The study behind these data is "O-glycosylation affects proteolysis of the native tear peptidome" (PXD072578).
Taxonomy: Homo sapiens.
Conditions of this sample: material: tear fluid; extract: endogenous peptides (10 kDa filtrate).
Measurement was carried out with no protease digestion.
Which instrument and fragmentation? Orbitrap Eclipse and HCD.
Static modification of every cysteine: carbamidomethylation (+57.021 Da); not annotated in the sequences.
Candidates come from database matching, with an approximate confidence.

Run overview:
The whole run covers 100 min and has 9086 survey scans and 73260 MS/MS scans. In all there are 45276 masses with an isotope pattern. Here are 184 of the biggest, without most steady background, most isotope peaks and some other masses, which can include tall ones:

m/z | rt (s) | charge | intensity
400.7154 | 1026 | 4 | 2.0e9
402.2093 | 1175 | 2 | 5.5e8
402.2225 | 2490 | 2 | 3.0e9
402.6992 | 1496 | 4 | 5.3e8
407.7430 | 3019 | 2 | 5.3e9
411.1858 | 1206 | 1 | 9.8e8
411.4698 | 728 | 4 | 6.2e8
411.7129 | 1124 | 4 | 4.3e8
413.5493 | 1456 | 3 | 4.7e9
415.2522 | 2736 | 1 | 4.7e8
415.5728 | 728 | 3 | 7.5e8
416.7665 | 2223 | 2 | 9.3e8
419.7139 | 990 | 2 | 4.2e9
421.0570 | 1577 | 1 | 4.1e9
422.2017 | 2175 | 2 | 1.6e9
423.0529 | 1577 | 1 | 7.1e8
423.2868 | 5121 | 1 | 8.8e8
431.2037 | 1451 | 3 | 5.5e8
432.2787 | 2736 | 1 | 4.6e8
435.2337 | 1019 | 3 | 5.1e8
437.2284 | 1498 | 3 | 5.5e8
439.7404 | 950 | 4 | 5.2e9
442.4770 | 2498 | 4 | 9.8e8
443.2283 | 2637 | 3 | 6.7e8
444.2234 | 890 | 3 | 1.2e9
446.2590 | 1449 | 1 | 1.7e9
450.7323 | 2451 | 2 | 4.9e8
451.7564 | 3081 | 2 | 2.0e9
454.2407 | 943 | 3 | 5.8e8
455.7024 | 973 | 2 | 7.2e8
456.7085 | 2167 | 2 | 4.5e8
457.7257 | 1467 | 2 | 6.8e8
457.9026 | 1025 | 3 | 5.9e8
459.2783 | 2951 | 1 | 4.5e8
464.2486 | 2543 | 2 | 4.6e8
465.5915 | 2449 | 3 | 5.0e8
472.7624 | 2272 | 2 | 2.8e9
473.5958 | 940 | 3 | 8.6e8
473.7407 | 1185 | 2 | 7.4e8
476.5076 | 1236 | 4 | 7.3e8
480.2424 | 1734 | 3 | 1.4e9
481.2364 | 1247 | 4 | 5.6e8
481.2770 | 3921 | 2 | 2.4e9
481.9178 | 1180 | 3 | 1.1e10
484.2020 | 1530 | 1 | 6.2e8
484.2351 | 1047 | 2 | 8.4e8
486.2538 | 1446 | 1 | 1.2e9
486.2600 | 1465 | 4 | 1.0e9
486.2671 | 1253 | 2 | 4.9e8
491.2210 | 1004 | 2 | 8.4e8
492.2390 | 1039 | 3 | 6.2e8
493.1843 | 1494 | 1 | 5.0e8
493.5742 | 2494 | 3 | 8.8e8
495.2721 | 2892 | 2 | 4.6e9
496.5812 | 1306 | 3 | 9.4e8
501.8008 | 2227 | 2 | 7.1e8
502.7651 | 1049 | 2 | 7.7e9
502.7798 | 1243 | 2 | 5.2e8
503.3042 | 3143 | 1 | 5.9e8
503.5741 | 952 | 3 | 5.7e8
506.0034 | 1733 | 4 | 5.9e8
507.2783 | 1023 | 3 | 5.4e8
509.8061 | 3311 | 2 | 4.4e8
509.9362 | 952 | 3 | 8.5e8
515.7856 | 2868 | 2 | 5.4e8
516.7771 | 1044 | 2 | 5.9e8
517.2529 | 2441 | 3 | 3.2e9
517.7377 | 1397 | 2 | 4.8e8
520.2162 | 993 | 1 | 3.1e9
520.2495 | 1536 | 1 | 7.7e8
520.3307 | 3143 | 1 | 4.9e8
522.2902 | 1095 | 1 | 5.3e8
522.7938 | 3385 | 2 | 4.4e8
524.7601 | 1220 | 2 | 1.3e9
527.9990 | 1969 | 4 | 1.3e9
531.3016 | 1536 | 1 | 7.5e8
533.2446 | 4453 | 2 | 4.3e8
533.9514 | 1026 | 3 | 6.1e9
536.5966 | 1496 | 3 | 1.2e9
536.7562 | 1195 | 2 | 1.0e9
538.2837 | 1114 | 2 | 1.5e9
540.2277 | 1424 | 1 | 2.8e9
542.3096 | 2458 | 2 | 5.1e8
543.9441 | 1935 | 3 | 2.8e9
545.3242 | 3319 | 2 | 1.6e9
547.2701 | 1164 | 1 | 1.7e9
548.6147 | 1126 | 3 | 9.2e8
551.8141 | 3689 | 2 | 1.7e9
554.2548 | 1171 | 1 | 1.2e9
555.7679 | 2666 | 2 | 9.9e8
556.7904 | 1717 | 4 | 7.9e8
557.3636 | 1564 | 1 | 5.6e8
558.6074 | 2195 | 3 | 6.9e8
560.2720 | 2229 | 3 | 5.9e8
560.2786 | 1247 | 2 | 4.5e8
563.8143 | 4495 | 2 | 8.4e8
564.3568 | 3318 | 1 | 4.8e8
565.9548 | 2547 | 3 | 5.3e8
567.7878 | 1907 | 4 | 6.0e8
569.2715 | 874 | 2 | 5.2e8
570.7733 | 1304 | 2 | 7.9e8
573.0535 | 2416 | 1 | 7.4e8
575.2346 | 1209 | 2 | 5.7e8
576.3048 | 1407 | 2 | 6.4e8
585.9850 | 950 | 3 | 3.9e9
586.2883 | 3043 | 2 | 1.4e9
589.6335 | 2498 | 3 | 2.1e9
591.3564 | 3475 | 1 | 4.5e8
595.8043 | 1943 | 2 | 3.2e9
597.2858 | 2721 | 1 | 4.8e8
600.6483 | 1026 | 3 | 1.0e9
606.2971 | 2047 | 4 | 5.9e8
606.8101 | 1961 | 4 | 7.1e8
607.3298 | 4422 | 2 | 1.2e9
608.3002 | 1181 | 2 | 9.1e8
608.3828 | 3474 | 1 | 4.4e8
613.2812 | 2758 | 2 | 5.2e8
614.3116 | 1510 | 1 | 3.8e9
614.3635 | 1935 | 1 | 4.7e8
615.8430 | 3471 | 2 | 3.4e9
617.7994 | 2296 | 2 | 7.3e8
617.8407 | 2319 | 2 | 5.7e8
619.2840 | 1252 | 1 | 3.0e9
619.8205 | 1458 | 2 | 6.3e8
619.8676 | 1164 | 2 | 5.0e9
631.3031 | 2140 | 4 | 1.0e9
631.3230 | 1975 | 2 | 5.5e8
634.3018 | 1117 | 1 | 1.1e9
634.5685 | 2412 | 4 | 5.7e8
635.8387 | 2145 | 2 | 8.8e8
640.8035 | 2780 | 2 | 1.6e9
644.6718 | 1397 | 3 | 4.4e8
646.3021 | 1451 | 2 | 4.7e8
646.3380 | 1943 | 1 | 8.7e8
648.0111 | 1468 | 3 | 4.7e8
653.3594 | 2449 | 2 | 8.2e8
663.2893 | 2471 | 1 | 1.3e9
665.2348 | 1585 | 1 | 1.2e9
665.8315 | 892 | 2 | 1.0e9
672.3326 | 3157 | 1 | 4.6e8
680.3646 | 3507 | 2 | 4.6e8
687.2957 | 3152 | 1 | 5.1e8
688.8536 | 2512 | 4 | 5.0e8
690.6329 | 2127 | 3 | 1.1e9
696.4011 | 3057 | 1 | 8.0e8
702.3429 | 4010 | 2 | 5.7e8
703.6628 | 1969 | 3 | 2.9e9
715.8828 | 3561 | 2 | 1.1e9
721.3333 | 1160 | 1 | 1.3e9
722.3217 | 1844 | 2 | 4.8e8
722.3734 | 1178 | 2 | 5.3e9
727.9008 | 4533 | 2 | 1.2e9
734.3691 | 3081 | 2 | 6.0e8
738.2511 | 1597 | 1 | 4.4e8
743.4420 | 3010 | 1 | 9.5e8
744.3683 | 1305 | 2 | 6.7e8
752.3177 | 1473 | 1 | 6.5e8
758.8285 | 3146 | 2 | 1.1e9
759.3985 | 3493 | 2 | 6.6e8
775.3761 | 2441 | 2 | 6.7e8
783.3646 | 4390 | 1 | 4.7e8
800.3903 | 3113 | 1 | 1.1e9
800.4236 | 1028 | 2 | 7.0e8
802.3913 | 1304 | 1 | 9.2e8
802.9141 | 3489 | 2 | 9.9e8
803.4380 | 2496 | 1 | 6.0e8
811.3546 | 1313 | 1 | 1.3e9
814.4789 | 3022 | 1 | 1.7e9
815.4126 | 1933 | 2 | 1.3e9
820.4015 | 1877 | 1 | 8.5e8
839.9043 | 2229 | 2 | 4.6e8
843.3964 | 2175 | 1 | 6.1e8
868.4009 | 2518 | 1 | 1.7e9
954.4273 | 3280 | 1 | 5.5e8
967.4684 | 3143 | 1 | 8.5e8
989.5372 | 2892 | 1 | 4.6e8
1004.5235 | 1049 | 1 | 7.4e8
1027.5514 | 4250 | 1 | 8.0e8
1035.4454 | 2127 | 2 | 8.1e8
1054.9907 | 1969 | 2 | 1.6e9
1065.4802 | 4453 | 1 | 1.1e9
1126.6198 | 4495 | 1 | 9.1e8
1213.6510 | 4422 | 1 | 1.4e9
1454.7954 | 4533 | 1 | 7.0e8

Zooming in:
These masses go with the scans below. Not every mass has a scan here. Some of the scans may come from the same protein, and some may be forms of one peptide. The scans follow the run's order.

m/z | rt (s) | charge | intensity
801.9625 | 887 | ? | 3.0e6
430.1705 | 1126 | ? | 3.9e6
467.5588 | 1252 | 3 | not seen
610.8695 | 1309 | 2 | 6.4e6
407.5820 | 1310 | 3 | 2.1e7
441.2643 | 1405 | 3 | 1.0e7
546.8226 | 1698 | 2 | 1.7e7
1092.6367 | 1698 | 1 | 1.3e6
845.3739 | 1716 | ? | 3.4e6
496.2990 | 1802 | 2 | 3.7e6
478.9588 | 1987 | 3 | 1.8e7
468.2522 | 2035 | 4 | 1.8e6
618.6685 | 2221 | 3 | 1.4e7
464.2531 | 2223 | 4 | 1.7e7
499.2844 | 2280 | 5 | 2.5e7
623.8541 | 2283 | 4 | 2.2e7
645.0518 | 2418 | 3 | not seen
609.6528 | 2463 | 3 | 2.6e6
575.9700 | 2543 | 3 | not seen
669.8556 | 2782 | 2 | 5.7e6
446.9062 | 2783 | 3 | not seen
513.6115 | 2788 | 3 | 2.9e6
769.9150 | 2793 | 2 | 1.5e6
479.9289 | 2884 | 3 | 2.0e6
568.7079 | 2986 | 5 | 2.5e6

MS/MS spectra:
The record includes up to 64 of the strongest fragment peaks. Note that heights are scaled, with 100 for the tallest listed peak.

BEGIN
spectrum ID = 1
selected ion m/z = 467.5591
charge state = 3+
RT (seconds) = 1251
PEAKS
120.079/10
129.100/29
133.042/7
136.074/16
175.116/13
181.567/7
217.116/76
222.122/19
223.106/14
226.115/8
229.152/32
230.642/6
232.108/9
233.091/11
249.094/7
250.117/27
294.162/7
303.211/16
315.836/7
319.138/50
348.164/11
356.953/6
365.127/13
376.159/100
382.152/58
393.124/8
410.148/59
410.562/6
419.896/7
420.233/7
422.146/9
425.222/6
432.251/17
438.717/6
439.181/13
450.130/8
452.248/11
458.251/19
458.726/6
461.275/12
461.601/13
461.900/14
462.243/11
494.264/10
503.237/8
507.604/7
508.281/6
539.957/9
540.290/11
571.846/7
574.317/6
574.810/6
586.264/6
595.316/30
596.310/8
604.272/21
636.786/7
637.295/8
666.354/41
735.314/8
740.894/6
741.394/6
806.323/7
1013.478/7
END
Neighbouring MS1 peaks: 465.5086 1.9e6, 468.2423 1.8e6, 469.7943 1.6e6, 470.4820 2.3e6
Plausible peptides:
- KCVDTMAYEKR | firm, 99%
Source protein: Secretoglobin family 1D member 1 (SCGB1D1, O95968)
Marked peaks:
133.042 imm. C(cam)
136.074 imm. Y
175.116 y1+
303.211 y2+
432.251 y3+
503.237 b4+
586.264 b5-H2O+
595.316 y4+
604.272 b5+
636.786 y10++
666.354 y5+
735.314 b6+
1013.478 y8+

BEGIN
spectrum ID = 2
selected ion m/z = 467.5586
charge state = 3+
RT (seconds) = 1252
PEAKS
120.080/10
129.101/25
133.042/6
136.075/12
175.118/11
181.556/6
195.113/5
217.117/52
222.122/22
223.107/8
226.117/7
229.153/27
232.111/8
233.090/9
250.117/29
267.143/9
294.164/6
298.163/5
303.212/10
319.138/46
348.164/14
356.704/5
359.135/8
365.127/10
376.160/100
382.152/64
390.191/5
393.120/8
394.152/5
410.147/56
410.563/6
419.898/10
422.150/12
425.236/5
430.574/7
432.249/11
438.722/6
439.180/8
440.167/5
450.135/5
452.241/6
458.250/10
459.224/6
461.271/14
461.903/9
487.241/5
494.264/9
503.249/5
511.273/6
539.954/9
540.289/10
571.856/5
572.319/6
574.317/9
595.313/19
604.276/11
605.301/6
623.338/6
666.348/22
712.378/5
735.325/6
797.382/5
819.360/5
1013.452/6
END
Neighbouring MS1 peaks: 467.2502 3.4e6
Same precursor as scan 1 and at about the same time. Shared peaks include scan 1's b5+, b6+, y1+, y2+, y3+, y4+ and y5+.
Plausible peptides:
- KCVDTMAYEKR | good, 90%
Source protein: Secretoglobin family 1D member 1 (SCGB1D1, O95968)
Marked peaks:
133.042 imm. C(cam)
136.075 imm. Y
175.118 y1+
298.163 y4++
303.212 y2+
390.191 y6-H2O++
432.249 y3+
595.313 y4+
604.276 b5+
666.348 y5+
735.325 b6+
797.382 y6+
1013.452 y8+

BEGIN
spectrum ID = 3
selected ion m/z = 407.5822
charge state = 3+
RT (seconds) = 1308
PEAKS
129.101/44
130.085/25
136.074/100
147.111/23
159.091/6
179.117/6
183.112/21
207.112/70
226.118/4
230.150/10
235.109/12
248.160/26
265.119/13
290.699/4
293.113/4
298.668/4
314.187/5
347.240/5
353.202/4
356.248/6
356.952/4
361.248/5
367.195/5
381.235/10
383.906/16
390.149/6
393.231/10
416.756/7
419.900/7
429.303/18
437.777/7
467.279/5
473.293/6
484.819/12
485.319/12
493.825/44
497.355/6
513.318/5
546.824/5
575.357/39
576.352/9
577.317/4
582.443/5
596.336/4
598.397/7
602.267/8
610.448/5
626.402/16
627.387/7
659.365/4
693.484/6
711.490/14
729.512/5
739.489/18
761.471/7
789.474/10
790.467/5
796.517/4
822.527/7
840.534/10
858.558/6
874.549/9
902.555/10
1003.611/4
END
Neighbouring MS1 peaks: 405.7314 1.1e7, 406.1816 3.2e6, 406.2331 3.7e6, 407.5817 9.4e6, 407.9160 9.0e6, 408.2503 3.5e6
Plausible peptides:
- AYEKRVLITK | firm, 99%
Source protein: Secretoglobin family 1D member 1 (SCGB1D1, O95968)
Marked peaks:
130.085 y1-NH3+
136.074 imm. Y
147.111 y1+
207.112 a2+
230.150 y2-H2O+
235.109 b2+
248.160 y2+
265.119 int YE-CO
293.113 int YE
356.248 y6-H2O++
361.248 y3+
383.906 y9+++
429.303 y7++
484.819 y8-H2O++
485.319 y8-H2O++ 13C
493.825 y8++
497.355 int KRVL
513.318 int EKRV
575.357 y9++
577.317 int YEKR
711.490 y6-H2O+

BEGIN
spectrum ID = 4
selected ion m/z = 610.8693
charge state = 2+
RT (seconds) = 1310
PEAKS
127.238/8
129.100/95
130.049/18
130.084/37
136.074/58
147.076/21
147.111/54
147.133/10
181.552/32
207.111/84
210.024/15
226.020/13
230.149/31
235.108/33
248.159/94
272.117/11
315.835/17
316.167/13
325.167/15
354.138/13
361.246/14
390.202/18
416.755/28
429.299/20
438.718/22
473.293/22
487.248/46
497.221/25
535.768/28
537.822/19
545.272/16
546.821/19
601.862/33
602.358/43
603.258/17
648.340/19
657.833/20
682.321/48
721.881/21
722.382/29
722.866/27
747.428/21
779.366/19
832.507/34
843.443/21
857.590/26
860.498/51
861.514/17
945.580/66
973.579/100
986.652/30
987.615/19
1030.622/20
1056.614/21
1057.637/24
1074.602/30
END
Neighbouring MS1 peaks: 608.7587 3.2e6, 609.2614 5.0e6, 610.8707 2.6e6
Same neutral mass as scan 3, at another charge and at about the same time. Recurring here: scan 3's b2+, y1+, y2+, y3+ and y7++.
Plausible peptides:
- AYEKRVLITK | firm, 98%
Source protein: Secretoglobin family 1D member 1 (SCGB1D1, O95968)
Marked peaks:
129.100 y1-H2O+
130.084 y1-NH3+
136.074 imm. Y
147.111 y1+
207.111 a2+
230.149 y2-H2O+
235.108 b2+
248.159 y2+
316.167 b5-NH3++
361.246 y3+
429.299 y7++
537.822 b9++
601.862 precursor-H2O++
602.358 precursor-NH3++
648.340 b5+
747.428 b6+
832.507 a7+
857.590 y7+
860.498 b7+
973.579 b8+
986.652 y8+
1056.614 b9-H2O+

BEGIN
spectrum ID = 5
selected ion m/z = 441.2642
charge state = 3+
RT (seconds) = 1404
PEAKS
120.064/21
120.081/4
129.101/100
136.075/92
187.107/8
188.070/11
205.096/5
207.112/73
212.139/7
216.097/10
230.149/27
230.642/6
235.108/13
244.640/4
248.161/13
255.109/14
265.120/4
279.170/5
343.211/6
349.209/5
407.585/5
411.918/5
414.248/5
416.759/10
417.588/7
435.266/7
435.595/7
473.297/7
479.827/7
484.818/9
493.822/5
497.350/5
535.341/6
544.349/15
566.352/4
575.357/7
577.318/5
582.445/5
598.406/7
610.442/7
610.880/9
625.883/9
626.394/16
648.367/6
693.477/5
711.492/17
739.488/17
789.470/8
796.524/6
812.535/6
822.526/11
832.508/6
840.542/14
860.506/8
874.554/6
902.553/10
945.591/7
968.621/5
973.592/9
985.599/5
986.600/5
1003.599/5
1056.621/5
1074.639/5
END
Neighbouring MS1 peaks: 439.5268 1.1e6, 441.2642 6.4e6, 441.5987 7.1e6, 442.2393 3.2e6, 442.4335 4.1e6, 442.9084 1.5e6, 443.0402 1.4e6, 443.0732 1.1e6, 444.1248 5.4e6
Compared with scan 3, this peptide measures about 101.05 Da heavier. The peaks in common include scan 3's b2+. Moved by the same mass, divided by the ion's charge: that scan's y1+ to 248.161 (y2+ here), y2+ to 349.209 (y3+ here), y7++ to 479.827 (y8++ here), y8++ to 544.349 (y9++ here), y9++ to 625.883 (y10++ here).
Plausible peptides:
- AYEKRVLITKT | firm, 98%
Source protein: Secretoglobin family 1D member 1 (SCGB1D1, O95968)
Marked peaks:
120.064 y1+
136.075 imm. Y
207.112 a2+
230.149 y2-H2O+
235.108 b2+
248.161 y2+
349.209 y3+
414.248 int EKR
417.588 y10+++
435.266 precursor-H2O+++
435.595 precursor-NH3+++
479.827 y8++
535.341 y9-H2O++
544.349 y9++
625.883 y10++
812.535 y7-H2O+
832.508 a7+
860.506 b7+
945.591 a8+
973.592 b8+
1056.621 b9-H2O+
1074.639 b9+

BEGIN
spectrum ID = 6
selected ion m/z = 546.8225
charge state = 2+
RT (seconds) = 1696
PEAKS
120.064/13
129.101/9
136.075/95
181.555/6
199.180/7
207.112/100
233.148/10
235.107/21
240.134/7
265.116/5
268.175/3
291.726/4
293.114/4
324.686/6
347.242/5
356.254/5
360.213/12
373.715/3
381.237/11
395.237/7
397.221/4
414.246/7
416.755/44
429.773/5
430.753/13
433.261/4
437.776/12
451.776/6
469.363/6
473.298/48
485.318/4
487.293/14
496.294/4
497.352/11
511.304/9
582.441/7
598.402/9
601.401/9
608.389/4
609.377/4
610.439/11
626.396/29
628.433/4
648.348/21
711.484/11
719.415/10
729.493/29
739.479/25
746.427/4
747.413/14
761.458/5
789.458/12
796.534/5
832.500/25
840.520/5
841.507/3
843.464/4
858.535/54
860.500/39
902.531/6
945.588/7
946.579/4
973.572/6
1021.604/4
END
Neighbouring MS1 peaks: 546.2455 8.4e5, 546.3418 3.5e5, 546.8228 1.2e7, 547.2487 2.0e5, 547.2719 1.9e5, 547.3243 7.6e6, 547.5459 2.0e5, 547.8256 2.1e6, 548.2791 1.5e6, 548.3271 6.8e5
Compared with scan 4, the neutral mass is about 128.09 Da lighter. Recurring here: that scan's b2+, b5+, b6+, b7+ and b8+. Shifted by that mass: scan 4's y2+ to 120.064 (y1+ here), y3+ to 233.148 (y2+ here), y7+ to 729.493 (y6+ here).
Plausible peptides:
- AYEKRVLIT | firm, 99%
Source protein: Secretoglobin family 1D member 1 (SCGB1D1, O95968)
Marked peaks:
120.064 y1+
136.075 imm. Y
207.112 a2+
233.148 y2+
235.107 b2+
265.116 int YE-CO
293.114 int YE
414.246 int EKR
429.773 y7++
430.753 b7++
487.293 b8++
497.352 int KRVL
511.304 y8++
601.401 y5+
648.348 b5+
711.484 y6-H2O+
719.415 a6+
729.493 y6+
747.413 b6+
832.500 a7+
840.520 y7-H2O+
841.507 y7-NH3+
843.464 b7-NH3+
858.535 y7+
860.500 b7+
945.588 a8+
973.572 b8+
1021.604 y8+

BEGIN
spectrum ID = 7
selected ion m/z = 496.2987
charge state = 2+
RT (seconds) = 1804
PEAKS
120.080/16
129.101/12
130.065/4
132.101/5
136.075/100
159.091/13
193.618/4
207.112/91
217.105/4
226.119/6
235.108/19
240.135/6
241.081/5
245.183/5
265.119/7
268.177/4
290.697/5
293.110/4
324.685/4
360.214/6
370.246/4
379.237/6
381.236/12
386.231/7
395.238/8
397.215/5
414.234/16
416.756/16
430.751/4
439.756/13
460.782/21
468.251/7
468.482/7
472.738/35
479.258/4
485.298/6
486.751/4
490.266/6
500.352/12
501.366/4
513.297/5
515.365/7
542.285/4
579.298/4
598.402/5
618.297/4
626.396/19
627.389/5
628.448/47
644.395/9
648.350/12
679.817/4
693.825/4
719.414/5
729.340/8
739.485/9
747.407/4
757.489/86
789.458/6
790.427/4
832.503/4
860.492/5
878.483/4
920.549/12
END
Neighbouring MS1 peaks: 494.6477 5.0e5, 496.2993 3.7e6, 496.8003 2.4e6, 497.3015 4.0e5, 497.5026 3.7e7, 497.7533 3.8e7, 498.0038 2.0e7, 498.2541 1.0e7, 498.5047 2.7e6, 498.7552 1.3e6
Relative to scan 6, this peptide measures about 101.05 Da lighter. Recurring here: scan 6's b2+, b5+, b6+, b7+ and b7++. Moved by the same mass: that scan's y2+ to 132.101 (y1+ here), y5+ to 500.352 (y4+ here), y6+ to 628.448 (y5+ here), y7+ to 757.489 (y6+ here), y8+ to 920.549 (y7+ here).
Plausible peptides:
- AYEKRVLI | firm, 99%
Source protein: Secretoglobin family 1D member 1 (SCGB1D1, O95968)
Marked peaks:
132.101 y1+
136.075 imm. Y
207.112 a2+
235.108 b2+
245.183 y2+
265.119 int YE-CO
293.110 int YE
370.246 y6-H2O++
430.751 b7++
460.782 y7++
500.352 y4+
628.448 y5+
648.350 b5+
719.414 a6+
739.485 y6-H2O+
747.407 b6+
757.489 y6+
832.503 a7+
860.492 b7+
920.549 y7+

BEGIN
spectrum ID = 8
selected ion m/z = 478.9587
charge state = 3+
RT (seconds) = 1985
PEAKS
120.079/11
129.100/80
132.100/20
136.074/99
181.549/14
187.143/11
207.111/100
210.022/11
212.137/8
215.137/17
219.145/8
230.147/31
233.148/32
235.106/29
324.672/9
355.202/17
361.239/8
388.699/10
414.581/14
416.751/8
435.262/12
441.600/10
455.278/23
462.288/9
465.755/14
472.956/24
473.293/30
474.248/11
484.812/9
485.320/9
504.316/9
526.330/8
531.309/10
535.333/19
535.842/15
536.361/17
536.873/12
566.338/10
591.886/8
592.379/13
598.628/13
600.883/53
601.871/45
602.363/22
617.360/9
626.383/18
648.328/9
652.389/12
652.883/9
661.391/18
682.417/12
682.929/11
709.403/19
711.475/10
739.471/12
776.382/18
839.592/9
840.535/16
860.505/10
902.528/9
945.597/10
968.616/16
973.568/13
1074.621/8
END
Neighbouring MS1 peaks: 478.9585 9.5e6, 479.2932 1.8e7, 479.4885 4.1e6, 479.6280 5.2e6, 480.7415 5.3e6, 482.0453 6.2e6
Relative to scan 5, the neutral mass is about 113.08 Da heavier. Recurring here: scan 5's b2+, b7+ and b9+. Shifted by that mass, divided by the ion's charge: scan 5's y1+ to 233.148 (y2+ here), y2+ to 361.239 (y3+ here), y3+ to 462.288 (y4+ here), y8++ to 536.361 (y9++ here), y9++ to 600.883 (y10++ here).
Plausible peptides:
- AYEKRVLITKTL | firm, 99%
Source protein: Secretoglobin family 1D member 1 (SCGB1D1, O95968)
Marked peaks:
132.100 y1+
136.074 imm. Y
207.111 a2+
212.137 int TK-H2O
215.137 y2-H2O+
230.147 int TK
233.148 y2+
235.106 b2+
324.672 b5++
361.239 y3+
455.278 y11+++
462.288 y4+
472.956 precursor-H2O+++
473.293 precursor-NH3+++
536.361 y9++
591.886 y10-H2O++
592.379 y10-NH3++
600.883 y10++
601.871 b10++
648.328 b5+
652.389 b11++
682.417 y11++
860.505 b7+
973.568 b8+
1074.621 b9+

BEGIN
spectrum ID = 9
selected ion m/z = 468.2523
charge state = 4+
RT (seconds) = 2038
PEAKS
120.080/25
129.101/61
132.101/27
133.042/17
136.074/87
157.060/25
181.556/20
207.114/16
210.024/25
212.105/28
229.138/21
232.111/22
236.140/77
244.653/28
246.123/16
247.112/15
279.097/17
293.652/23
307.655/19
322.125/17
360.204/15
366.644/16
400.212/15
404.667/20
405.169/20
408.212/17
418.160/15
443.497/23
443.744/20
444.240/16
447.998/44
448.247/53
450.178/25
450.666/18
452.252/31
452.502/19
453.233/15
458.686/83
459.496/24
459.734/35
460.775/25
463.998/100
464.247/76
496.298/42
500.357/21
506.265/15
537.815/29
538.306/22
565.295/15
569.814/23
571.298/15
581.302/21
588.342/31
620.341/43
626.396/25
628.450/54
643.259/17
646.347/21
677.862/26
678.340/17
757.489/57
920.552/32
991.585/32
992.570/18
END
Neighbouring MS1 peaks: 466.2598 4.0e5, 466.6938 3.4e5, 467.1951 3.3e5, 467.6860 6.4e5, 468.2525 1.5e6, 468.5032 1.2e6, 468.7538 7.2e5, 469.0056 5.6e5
Compared with scan 7, this peptide measures about 878.40 Da heavier. Shared peaks include that scan's y1+, y4+, y5+, y6+, y7+ and y7++.
Plausible peptides:
- KKCVDTM[+15.9949]AYEKRVLI | firm, 99%
Source protein: Secretoglobin family 1D member 1 (SCGB1D1, O95968)
Marked peaks:
129.101 b2++
132.101 y1+
133.042 imm. C(cam)
136.074 imm. Y
307.655 b5-NH3++
452.252 precursor-CH4SO++++
452.502 precursor-CH4SO++++ 13C
460.775 y7++
463.998 precursor-NH3++++
464.247 precursor-NH3++++ 13C
496.298 y8++
500.357 y4+
537.815 y9-CH4SO++
569.814 y9++
581.302 y14+++
588.342 y10-CH4SO++
620.341 y10++
628.450 y5+
677.862 y11++
757.489 y6+
920.552 y7+
991.585 y8+

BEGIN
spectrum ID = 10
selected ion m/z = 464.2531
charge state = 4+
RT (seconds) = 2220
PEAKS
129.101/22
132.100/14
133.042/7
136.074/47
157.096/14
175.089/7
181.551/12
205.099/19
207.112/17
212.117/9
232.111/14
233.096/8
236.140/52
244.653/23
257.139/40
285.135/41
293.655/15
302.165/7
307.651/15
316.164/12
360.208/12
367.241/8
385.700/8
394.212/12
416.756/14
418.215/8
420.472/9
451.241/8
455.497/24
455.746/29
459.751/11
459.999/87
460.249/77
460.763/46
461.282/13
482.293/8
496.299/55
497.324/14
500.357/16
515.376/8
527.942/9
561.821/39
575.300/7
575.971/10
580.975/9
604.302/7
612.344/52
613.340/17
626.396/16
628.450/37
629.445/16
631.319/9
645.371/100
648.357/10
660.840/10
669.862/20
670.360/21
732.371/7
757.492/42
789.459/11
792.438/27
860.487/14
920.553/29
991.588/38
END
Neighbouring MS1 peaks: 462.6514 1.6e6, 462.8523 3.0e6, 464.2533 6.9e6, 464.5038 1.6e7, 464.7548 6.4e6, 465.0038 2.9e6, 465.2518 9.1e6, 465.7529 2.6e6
Against scan 9, the neutral mass is about 16.00 Da lighter. Shared peaks include that scan's b2++, y1+, y4+, y5+, y6+, y7+, y8+ and y8++. Moved by the same mass, divided by the ion's charge: scan 9's y9++ to 561.821, y10++ to 612.344, y11++ to 669.862, y14+++ to 575.971.
Plausible peptides:
- KKCVDTMAYEKRVLI | firm, 99%
Source protein: Secretoglobin family 1D member 1 (SCGB1D1, O95968)
Marked peaks:
129.101 b2++
132.100 y1+
133.042 imm. C(cam)
136.074 imm. Y
205.099 int TM-CO
233.096 int TM
307.651 b5-NH3++
316.164 b5++
459.751 precursor-H2O++++
459.999 precursor-NH3++++
460.249 precursor-NH3++++ 13C
496.299 y8++
500.357 y4+
561.821 y9++
575.971 y14+++
612.344 y10++
628.450 y5+
631.319 b5+
669.862 y11++
670.360 y11++ 13C
732.371 b6+
757.492 y6+
920.553 y7+
991.588 y8+

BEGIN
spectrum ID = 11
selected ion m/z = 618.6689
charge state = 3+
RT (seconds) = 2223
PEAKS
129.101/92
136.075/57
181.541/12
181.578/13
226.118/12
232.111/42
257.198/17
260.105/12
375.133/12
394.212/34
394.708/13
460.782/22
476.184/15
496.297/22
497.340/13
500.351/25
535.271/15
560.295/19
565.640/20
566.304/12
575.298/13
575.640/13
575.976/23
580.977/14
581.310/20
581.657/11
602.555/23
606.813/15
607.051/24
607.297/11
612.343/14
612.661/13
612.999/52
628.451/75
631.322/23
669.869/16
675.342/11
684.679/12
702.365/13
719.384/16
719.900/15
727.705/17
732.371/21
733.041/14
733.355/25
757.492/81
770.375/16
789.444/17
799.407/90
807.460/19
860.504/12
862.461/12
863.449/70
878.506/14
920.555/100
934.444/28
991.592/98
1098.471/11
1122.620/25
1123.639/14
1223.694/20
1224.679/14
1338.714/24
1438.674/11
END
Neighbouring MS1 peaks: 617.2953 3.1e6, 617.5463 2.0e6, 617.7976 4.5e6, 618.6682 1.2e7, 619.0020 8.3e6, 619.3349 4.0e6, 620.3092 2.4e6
Same neutral mass as scan 10, in a different charge state and at about the same time. The peaks in common include that scan's y4+, y5+, y6+, y7+, y8+, y8++, y10++ and y11++.
Plausible peptides:
- KKCVDTMAYEKRVLI | firm, 99%
Source protein: Secretoglobin family 1D member 1 (SCGB1D1, O95968)
Marked peaks:
129.101 b2++
136.075 imm. Y
232.111 int CV-CO
257.198 b2+
260.105 int CV
375.133 int CVD
460.782 y7++
476.184 int CVDT
496.297 y8++
500.351 y4+
612.343 y10++
612.661 precursor-H2O+++
612.999 precursor-NH3+++
628.451 y5+
631.322 b5+
669.869 y11++
719.384 y12++
732.371 b6+
757.492 y6+
799.407 y13++
863.449 y14++
920.555 y7+
934.444 b8+
991.592 y8+
1122.620 y9+
1223.694 y10+
1338.714 y11+

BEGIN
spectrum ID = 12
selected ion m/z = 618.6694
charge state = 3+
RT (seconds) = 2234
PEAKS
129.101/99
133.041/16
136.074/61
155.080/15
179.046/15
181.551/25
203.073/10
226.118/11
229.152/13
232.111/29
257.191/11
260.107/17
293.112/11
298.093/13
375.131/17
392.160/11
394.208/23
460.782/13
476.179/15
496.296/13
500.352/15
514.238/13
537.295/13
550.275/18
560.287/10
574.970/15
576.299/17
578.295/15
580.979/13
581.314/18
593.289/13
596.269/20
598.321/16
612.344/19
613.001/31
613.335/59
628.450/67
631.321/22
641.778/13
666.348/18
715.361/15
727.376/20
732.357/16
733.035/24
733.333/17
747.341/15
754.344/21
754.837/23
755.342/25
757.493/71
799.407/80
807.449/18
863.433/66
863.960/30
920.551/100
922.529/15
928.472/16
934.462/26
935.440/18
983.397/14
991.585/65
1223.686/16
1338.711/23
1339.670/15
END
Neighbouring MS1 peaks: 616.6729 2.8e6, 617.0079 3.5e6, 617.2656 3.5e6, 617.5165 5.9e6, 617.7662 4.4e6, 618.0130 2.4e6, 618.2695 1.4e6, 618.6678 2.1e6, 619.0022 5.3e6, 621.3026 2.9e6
Same precursor as scan 11 and at about the same time. The peaks in common include scan 11's y7+, y7++, y8+, y8++, y10+, y10++, y11+ and y13++.
Plausible peptides:
- KKCVDTMAYEKRVLI | firm, 99%
Source protein: Secretoglobin family 1D member 1 (SCGB1D1, O95968)
Marked peaks:
129.101 b2++
133.041 imm. C(cam)
136.074 imm. Y
232.111 int CV-CO
260.107 int CV
293.112 int YE
375.131 int CVD
460.782 y7++
476.179 int CVDT
496.296 y8++
500.352 y4+
612.344 y10++
613.001 precursor-NH3+++
613.335 precursor-NH3+++ 13C
628.450 y5+
631.321 b5+
732.357 b6+
757.493 y6+
799.407 y13++
920.551 y7+
934.462 b8+
991.585 y8+
1223.686 y10+
1338.711 y11+

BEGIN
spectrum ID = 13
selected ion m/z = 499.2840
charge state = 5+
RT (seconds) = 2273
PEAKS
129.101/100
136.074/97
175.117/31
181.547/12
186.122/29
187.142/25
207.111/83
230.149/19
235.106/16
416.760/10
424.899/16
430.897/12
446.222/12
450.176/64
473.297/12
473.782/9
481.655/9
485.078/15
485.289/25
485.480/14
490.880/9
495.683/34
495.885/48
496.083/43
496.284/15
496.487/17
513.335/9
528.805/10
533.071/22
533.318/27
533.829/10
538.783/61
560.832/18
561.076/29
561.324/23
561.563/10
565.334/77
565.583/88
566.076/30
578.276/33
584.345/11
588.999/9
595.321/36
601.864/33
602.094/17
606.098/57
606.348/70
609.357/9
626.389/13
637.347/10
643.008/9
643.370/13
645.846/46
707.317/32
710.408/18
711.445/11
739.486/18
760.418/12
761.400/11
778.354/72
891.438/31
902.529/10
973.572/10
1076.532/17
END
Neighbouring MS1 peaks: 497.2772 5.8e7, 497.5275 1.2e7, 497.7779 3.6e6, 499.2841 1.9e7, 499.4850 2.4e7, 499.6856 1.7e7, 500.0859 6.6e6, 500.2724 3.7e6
Relative to scan 8, the neutral mass is about 1057.53 Da heavier. Recurring here: that scan's b2+, b8+ and b10++.
Plausible peptides:
- AYEKRVLITKTLGKIAEKCDR | firm, 99%
Source protein: Secretoglobin family 1D member 1 (SCGB1D1, O95968)
Marked peaks:
136.074 imm. Y
175.117 y1+
186.122 int GK
207.111 a2+
230.149 int TK
235.106 b2+
430.897 y11+++
446.222 y7++
450.176 y3+
485.078 y20^5
495.683 precursor-H2O^5
495.885 precursor-NH3^5
496.083 precursor-NH3^5 13C
496.284 precursor-NH3^5 13C2
496.487 precursor-NH3^5 13C3
528.805 b9-H2O++
538.783 y9++
578.276 y4+
595.321 y10++
601.864 b10++
645.846 y11++
707.317 y5+
760.418 y13++
778.354 y6+
891.438 y7+
973.572 b8+
1076.532 y9+

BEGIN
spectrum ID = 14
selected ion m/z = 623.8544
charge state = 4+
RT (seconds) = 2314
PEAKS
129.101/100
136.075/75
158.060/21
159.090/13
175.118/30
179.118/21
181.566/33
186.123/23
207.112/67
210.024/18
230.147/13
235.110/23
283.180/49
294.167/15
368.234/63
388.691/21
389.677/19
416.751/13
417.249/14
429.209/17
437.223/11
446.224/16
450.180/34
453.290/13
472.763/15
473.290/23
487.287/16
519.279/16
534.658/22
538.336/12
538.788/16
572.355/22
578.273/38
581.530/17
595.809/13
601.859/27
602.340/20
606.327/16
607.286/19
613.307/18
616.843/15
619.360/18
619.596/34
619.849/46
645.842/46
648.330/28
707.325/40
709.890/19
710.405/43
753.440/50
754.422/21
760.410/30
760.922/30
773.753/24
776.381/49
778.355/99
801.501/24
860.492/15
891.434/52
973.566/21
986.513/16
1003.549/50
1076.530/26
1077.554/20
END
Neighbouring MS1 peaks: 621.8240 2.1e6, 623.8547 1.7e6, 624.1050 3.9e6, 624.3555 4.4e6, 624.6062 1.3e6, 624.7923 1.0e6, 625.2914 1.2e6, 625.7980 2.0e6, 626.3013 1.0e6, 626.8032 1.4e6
Same neutral mass as scan 13, in a different charge state. The peaks in common include that scan's y4+, y5+, y6+, y7+, y7++, y9++, y11++ and y13++.
Plausible peptides:
- AYEKRVLITKTLGKIAEKCDR | firm, 99%
Source protein: Secretoglobin family 1D member 1 (SCGB1D1, O95968)
Marked peaks:
136.075 imm. Y
175.118 y1+
186.123 int GK
207.112 a2+
235.110 b2+
389.677 y6++
437.223 y7-H2O++
446.224 y7++
450.180 y3+
487.287 b8++
534.658 b14+++
538.788 y9++
572.355 b15+++
578.273 y4+
601.859 b10++
619.360 precursor-H2O++++
619.596 precursor-NH3++++
619.849 precursor-NH3++++ 13C
645.842 y11++
707.325 y5+
709.890 y12++
753.440 y19+++
760.410 y13++
778.355 y6+
801.501 b14++
860.492 b7+
891.434 y7+
973.566 b8+

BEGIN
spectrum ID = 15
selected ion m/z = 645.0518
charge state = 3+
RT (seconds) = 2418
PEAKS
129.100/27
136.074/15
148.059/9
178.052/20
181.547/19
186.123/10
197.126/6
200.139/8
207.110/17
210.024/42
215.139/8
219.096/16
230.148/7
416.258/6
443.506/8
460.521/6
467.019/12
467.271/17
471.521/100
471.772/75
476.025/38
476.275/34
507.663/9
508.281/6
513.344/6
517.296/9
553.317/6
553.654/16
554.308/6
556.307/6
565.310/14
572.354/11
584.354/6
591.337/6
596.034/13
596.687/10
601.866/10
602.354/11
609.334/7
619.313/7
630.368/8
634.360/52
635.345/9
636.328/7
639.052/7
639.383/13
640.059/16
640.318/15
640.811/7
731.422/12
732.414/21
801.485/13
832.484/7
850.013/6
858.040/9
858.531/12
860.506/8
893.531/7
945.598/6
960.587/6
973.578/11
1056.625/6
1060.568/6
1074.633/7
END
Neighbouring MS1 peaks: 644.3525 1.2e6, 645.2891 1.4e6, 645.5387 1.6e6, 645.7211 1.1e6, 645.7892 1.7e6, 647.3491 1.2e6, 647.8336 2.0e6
Against scan 8, this peptide measures about 498.28 Da heavier. Shared peaks include that scan's b7+, b8+, b9+ and b10++. Shifted by that mass, divided by the ion's charge: scan 8's y2+ to 731.422 (y7+ here), y4+ to 960.587 (y9+ here), y10++ to 850.013 (y15++ here).
Plausible peptides:
- AYEKRVLITKTLGKIAE | firm, 99%
Source protein: Secretoglobin family 1D member 1 (SCGB1D1, O95968)
Marked peaks:
136.074 imm. Y
148.059 y1+
207.110 a2+
219.096 y2+
517.296 y5+
601.866 b10++
639.052 precursor-H2O+++
639.383 precursor-NH3+++
731.422 y7+
801.485 b14++
850.013 y15++
858.040 b15++
860.506 b7+
960.587 y9+
973.578 b8+
1056.625 b9-H2O+
1074.633 b9+

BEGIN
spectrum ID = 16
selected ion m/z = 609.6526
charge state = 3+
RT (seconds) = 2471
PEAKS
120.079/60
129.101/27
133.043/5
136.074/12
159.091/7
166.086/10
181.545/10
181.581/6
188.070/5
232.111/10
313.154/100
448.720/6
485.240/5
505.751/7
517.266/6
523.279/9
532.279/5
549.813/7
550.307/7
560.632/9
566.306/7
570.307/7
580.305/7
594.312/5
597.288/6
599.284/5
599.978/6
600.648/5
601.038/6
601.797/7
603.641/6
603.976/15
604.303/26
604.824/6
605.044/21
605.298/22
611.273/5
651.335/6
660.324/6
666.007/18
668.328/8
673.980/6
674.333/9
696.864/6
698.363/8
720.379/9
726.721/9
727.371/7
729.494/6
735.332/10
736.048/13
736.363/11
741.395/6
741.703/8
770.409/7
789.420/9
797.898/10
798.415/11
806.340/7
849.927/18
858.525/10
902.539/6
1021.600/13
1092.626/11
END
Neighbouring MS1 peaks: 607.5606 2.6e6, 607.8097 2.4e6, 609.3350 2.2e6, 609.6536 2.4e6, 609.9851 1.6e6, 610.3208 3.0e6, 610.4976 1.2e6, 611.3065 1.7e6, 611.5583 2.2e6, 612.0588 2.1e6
Against scan 1, this peptide measures about 426.28 Da heavier. Shifted by that mass, divided by the ion's charge: that scan's y2+ to 729.494 (y6+ here), y3+ to 858.525 (y7+ here), y4+ to 1021.600 (y8+ here), y5+ to 1092.626 (y9+ here), y10++ to 849.927 (y14++ here).
Plausible peptides:
- KCVDTMAYEKRVLIT | firm, 99%
Source protein: Secretoglobin family 1D member 1 (SCGB1D1, O95968)
Marked peaks:
133.043 imm. C(cam)
136.074 imm. Y
603.641 precursor-H2O+++
603.976 precursor-NH3+++
720.379 y12++
729.494 y6+
797.898 b13++
806.340 b7+
849.927 y14++
858.525 y7+
1021.600 y8+
1092.626 y9+

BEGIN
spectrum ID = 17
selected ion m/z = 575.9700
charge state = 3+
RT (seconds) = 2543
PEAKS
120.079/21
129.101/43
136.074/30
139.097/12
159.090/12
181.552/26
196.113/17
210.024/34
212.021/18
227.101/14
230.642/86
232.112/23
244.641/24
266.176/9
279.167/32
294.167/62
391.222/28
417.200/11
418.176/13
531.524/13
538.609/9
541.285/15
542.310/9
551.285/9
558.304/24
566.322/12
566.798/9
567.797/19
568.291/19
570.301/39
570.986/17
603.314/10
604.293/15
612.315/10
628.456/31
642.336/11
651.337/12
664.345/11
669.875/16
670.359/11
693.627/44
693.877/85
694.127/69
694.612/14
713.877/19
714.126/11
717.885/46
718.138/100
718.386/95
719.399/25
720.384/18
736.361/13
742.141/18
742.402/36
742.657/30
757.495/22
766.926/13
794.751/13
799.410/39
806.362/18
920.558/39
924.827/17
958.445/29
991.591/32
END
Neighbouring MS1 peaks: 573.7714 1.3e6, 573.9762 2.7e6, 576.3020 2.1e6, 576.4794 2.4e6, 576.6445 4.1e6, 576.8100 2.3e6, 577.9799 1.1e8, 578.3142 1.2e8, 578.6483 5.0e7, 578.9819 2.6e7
Relative to scan 16, this peptide measures about 101.05 Da lighter. Shifted by that mass, divided by the ion's charge: that scan's y6+ to 628.456 (y5+ here), y8+ to 920.558 (y7+ here), y9+ to 991.591 (y8+ here), y14++ to 799.410 (y13++ here).
Plausible peptides:
- KCVDTMAYEKRVLI | good, 90%
Source protein: Secretoglobin family 1D member 1 (SCGB1D1, O95968)
Marked peaks:
136.074 imm. Y
570.301 precursor-NH3+++
628.456 y5+
719.399 y12++
757.495 y6+
799.410 y13++
806.362 b7+
920.558 y7+
991.591 y8+

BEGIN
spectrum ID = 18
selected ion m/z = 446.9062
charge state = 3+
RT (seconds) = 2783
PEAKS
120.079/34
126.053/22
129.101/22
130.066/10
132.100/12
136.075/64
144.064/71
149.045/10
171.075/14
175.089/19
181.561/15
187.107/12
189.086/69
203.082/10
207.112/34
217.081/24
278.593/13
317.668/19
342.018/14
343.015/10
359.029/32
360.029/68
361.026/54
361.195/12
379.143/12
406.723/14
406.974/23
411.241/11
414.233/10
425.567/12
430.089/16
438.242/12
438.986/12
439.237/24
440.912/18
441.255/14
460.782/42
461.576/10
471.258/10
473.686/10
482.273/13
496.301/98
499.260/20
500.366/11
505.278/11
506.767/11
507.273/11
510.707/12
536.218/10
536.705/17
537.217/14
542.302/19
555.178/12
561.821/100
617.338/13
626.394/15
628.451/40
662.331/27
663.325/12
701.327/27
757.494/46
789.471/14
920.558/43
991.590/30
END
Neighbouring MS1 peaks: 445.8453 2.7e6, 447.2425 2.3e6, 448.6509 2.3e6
Compared with scan 7, the neutral mass is about 347.11 Da heavier. Shared peaks include that scan's y1+, y5+, y6+, y7+ and y7++.
Plausible peptides:
- DTMAYEKRVLI | firm, 99%
Source protein: Secretoglobin family 1D member 1 (SCGB1D1, O95968)
Marked peaks:
132.100 y1+
136.075 imm. Y
189.086 a2+
217.081 b2+
460.782 y7++
496.301 y8++
561.821 y9++
628.451 y5+
757.494 y6+
920.558 y7+
991.590 y8+

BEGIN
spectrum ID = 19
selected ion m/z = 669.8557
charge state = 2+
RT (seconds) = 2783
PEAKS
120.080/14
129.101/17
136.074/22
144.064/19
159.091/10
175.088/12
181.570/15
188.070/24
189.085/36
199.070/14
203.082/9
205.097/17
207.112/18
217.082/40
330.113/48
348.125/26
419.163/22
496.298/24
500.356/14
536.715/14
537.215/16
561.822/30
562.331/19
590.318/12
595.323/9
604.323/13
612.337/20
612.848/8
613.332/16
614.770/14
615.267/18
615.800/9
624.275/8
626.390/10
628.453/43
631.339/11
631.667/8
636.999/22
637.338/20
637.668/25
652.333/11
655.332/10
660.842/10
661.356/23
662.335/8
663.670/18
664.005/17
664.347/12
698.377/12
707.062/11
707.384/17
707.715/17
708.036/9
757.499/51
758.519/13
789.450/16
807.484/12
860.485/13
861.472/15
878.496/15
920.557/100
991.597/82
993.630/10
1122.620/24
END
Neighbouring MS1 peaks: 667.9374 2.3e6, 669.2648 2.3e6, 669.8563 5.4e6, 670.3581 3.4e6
The same neutral mass as scan 18, at another charge and at about the same time. Recurring here: scan 18's b2+, y5+, y6+, y7+, y8+, y8++ and y9++.
Plausible peptides:
- DTMAYEKRVLI | firm, 99%
Source protein: Secretoglobin family 1D member 1 (SCGB1D1, O95968)
Marked peaks:
136.074 imm. Y
189.085 a2+
199.070 b2-H2O+
217.082 b2+
330.113 b3-H2O+
348.125 b3+
419.163 b4+
496.298 y8++
500.356 y4+
561.822 y9++
612.337 y10++
628.453 y5+
660.842 precursor-H2O++
661.356 precursor-NH3++
757.499 y6+
920.557 y7+
991.597 y8+
1122.620 y9+

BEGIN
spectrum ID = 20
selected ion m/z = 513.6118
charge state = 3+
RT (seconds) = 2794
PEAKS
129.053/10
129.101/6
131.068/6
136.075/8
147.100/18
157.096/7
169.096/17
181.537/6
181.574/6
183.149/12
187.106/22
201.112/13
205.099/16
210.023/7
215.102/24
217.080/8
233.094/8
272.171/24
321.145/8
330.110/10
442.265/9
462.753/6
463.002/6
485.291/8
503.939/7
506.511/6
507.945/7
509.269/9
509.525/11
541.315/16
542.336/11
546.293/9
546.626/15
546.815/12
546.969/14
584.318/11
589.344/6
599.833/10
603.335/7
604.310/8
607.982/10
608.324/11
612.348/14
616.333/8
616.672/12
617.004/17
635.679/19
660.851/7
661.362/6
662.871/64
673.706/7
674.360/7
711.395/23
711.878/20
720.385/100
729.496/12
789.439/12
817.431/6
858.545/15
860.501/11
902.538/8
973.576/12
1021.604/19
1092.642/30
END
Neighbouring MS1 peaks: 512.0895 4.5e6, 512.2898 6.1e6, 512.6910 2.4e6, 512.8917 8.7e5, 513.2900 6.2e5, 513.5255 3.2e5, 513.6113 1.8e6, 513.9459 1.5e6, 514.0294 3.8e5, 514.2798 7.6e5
Compared with scan 16, this peptide measures about 288.12 Da lighter. Recurring here: that scan's y6+, y8+, y9+ and y12++.
Plausible peptides:
- VDTMAYEKRVLIT | firm, 99%
Source protein: Secretoglobin family 1D member 1 (SCGB1D1, O95968)
Marked peaks:
136.075 imm. Y
187.106 a2+
205.099 int TM-CO
215.102 b2+
217.080 int DT
233.094 int TM
507.945 precursor-NH3+++
546.815 y9++
603.335 y10-H2O++
612.348 y10++
662.871 y11++
711.878 y12-NH3++
720.385 y12++
729.496 y6+
858.545 y7+
1021.604 y8+
1092.642 y9+

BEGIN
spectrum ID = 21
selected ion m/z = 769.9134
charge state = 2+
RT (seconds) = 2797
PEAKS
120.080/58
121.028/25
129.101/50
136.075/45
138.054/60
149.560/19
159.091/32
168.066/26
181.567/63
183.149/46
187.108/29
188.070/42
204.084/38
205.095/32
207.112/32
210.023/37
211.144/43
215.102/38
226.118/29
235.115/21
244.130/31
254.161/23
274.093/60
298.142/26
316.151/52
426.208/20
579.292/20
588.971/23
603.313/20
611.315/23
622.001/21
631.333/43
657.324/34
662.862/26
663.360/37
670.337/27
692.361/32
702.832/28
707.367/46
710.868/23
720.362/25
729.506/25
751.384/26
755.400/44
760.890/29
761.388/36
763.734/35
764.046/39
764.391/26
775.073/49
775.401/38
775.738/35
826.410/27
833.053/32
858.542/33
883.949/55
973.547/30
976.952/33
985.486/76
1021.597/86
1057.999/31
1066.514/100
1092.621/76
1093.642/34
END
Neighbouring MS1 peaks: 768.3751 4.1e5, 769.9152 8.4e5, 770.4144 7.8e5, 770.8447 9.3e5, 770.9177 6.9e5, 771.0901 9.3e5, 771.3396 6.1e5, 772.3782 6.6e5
The same neutral mass as scan 20, at another charge and at about the same time. The peaks in common include scan 20's b2+, y6+, y7+, y8+, y9+ and y11++.
Plausible peptides:
- VDTMAYEKRVLIT | firm, 99%
Source protein: Secretoglobin family 1D member 1 (SCGB1D1, O95968)
Marked peaks:
136.075 imm. Y
187.108 a2+
215.102 b2+
298.142 b3-H2O+
316.151 b3+
662.862 y11++
663.360 y11++ 13C
729.506 y6+
761.388 precursor-NH3++
858.542 y7+
1021.597 y8+
1092.621 y9+

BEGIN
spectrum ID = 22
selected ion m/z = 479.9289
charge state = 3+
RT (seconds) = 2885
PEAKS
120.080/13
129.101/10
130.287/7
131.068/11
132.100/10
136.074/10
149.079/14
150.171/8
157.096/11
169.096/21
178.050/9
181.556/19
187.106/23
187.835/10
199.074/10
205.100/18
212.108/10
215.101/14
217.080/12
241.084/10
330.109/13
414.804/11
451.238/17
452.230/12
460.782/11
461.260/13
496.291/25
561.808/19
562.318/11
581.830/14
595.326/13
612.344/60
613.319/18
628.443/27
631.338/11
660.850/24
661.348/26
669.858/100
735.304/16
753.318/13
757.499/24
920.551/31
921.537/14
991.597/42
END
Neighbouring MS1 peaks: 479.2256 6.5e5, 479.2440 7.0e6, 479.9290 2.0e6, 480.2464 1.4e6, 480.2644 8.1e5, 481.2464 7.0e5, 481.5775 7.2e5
Compared with scan 19, this peptide measures about 99.07 Da heavier. Recurring here: that scan's y5+, y6+, y7+, y8+, y8++ and y10++.
Plausible peptides:
- VDTMAYEKRVLI | firm, 99%
Source protein: Secretoglobin family 1D member 1 (SCGB1D1, O95968)
Marked peaks:
132.100 y1+
136.074 imm. Y
187.106 a2+
215.101 b2+
217.080 int DT
460.782 y7++
496.291 y8++
612.344 y10++
628.443 y5+
660.850 y11-H2O++
661.348 y11-NH3++
669.858 y11++
757.499 y6+
920.551 y7+
991.597 y8+

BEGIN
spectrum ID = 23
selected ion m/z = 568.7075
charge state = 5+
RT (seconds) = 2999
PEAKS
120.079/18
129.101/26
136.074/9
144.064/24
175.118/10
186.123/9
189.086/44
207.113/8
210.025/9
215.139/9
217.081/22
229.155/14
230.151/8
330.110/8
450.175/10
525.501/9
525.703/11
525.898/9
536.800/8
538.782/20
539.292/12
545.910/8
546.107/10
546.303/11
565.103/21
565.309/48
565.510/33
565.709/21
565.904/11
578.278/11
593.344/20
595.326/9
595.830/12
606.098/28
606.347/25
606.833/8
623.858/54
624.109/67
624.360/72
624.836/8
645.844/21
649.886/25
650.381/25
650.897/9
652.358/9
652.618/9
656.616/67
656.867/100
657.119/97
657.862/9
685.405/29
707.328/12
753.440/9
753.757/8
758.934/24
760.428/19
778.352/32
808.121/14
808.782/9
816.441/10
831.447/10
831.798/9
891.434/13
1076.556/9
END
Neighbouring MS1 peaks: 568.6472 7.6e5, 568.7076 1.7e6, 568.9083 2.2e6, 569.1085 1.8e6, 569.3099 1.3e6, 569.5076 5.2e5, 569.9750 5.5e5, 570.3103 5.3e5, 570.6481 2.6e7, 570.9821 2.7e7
Relative to scan 14, this peptide measures about 347.11 Da heavier. Shared peaks include that scan's y3+, y4+, y5+, y6+, y7+, y9++, y11++ and y19+++.
Plausible peptides:
- DTMAYEKRVLITKTLGKIAEKCDR | firm, 99%
Source protein: Secretoglobin family 1D member 1 (SCGB1D1, O95968)
Marked peaks:
136.074 imm. Y
175.118 y1+
189.086 a2+
217.081 b2+
330.110 b3-H2O+
450.175 y3+
538.782 y9++
565.103 precursor-H2O^5
565.309 precursor-NH3^5
565.510 precursor-NH3^5 13C
565.709 precursor-NH3^5 13C2
578.278 y4+
595.326 y10++
595.830 y10++ 13C
645.844 y11++
707.328 y5+
753.440 y19+++
760.428 y13++
778.352 y6+
891.434 y7+
1076.556 y9+

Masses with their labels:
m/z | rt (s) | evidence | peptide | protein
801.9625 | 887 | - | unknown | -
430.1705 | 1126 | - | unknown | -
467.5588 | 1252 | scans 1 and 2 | KCVDTMAYEKR | SCGB1D1
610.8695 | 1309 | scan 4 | AYEKRVLITK | SCGB1D1
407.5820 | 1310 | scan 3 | AYEKRVLITK | SCGB1D1
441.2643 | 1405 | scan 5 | AYEKRVLITKT | SCGB1D1
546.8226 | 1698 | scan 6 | AYEKRVLIT | SCGB1D1
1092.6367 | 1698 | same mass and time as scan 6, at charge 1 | AYEKRVLIT | SCGB1D1
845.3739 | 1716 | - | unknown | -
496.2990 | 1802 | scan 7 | AYEKRVLI | SCGB1D1
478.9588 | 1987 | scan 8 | AYEKRVLITKTL | SCGB1D1
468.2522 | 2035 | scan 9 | KKCVDTM[+15.9949]AYEKRVLI | SCGB1D1
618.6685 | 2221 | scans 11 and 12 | KKCVDTMAYEKRVLI | SCGB1D1
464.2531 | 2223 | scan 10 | KKCVDTMAYEKRVLI | SCGB1D1
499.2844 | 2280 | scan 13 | AYEKRVLITKTLGKIAEKCDR | SCGB1D1
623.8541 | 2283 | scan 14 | AYEKRVLITKTLGKIAEKCDR | SCGB1D1
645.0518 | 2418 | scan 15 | AYEKRVLITKTLGKIAE | SCGB1D1
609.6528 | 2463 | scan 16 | KCVDTMAYEKRVLIT | SCGB1D1
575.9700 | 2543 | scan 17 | KCVDTMAYEKRVLI | SCGB1D1
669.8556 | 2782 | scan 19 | DTMAYEKRVLI | SCGB1D1
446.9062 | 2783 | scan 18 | DTMAYEKRVLI | SCGB1D1
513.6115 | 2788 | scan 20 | VDTMAYEKRVLIT | SCGB1D1
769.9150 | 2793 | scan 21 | VDTMAYEKRVLIT | SCGB1D1
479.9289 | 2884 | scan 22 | VDTMAYEKRVLI | SCGB1D1
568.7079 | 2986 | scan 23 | DTMAYEKRVLITKTLGKIAEKCDR | SCGB1D1

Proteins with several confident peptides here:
- Scans 1, 2, 3, 4, 5, 6, 7, 8, 9, 10, 11, 12, 13, 14, 15, 16, 17, 18, 19, 20, 21, 22 and 23: 15 peptides of Secretoglobin family 1D member 1 (SCGB1D1, O95968). These scans cover residues 63-90 of its 90 residues.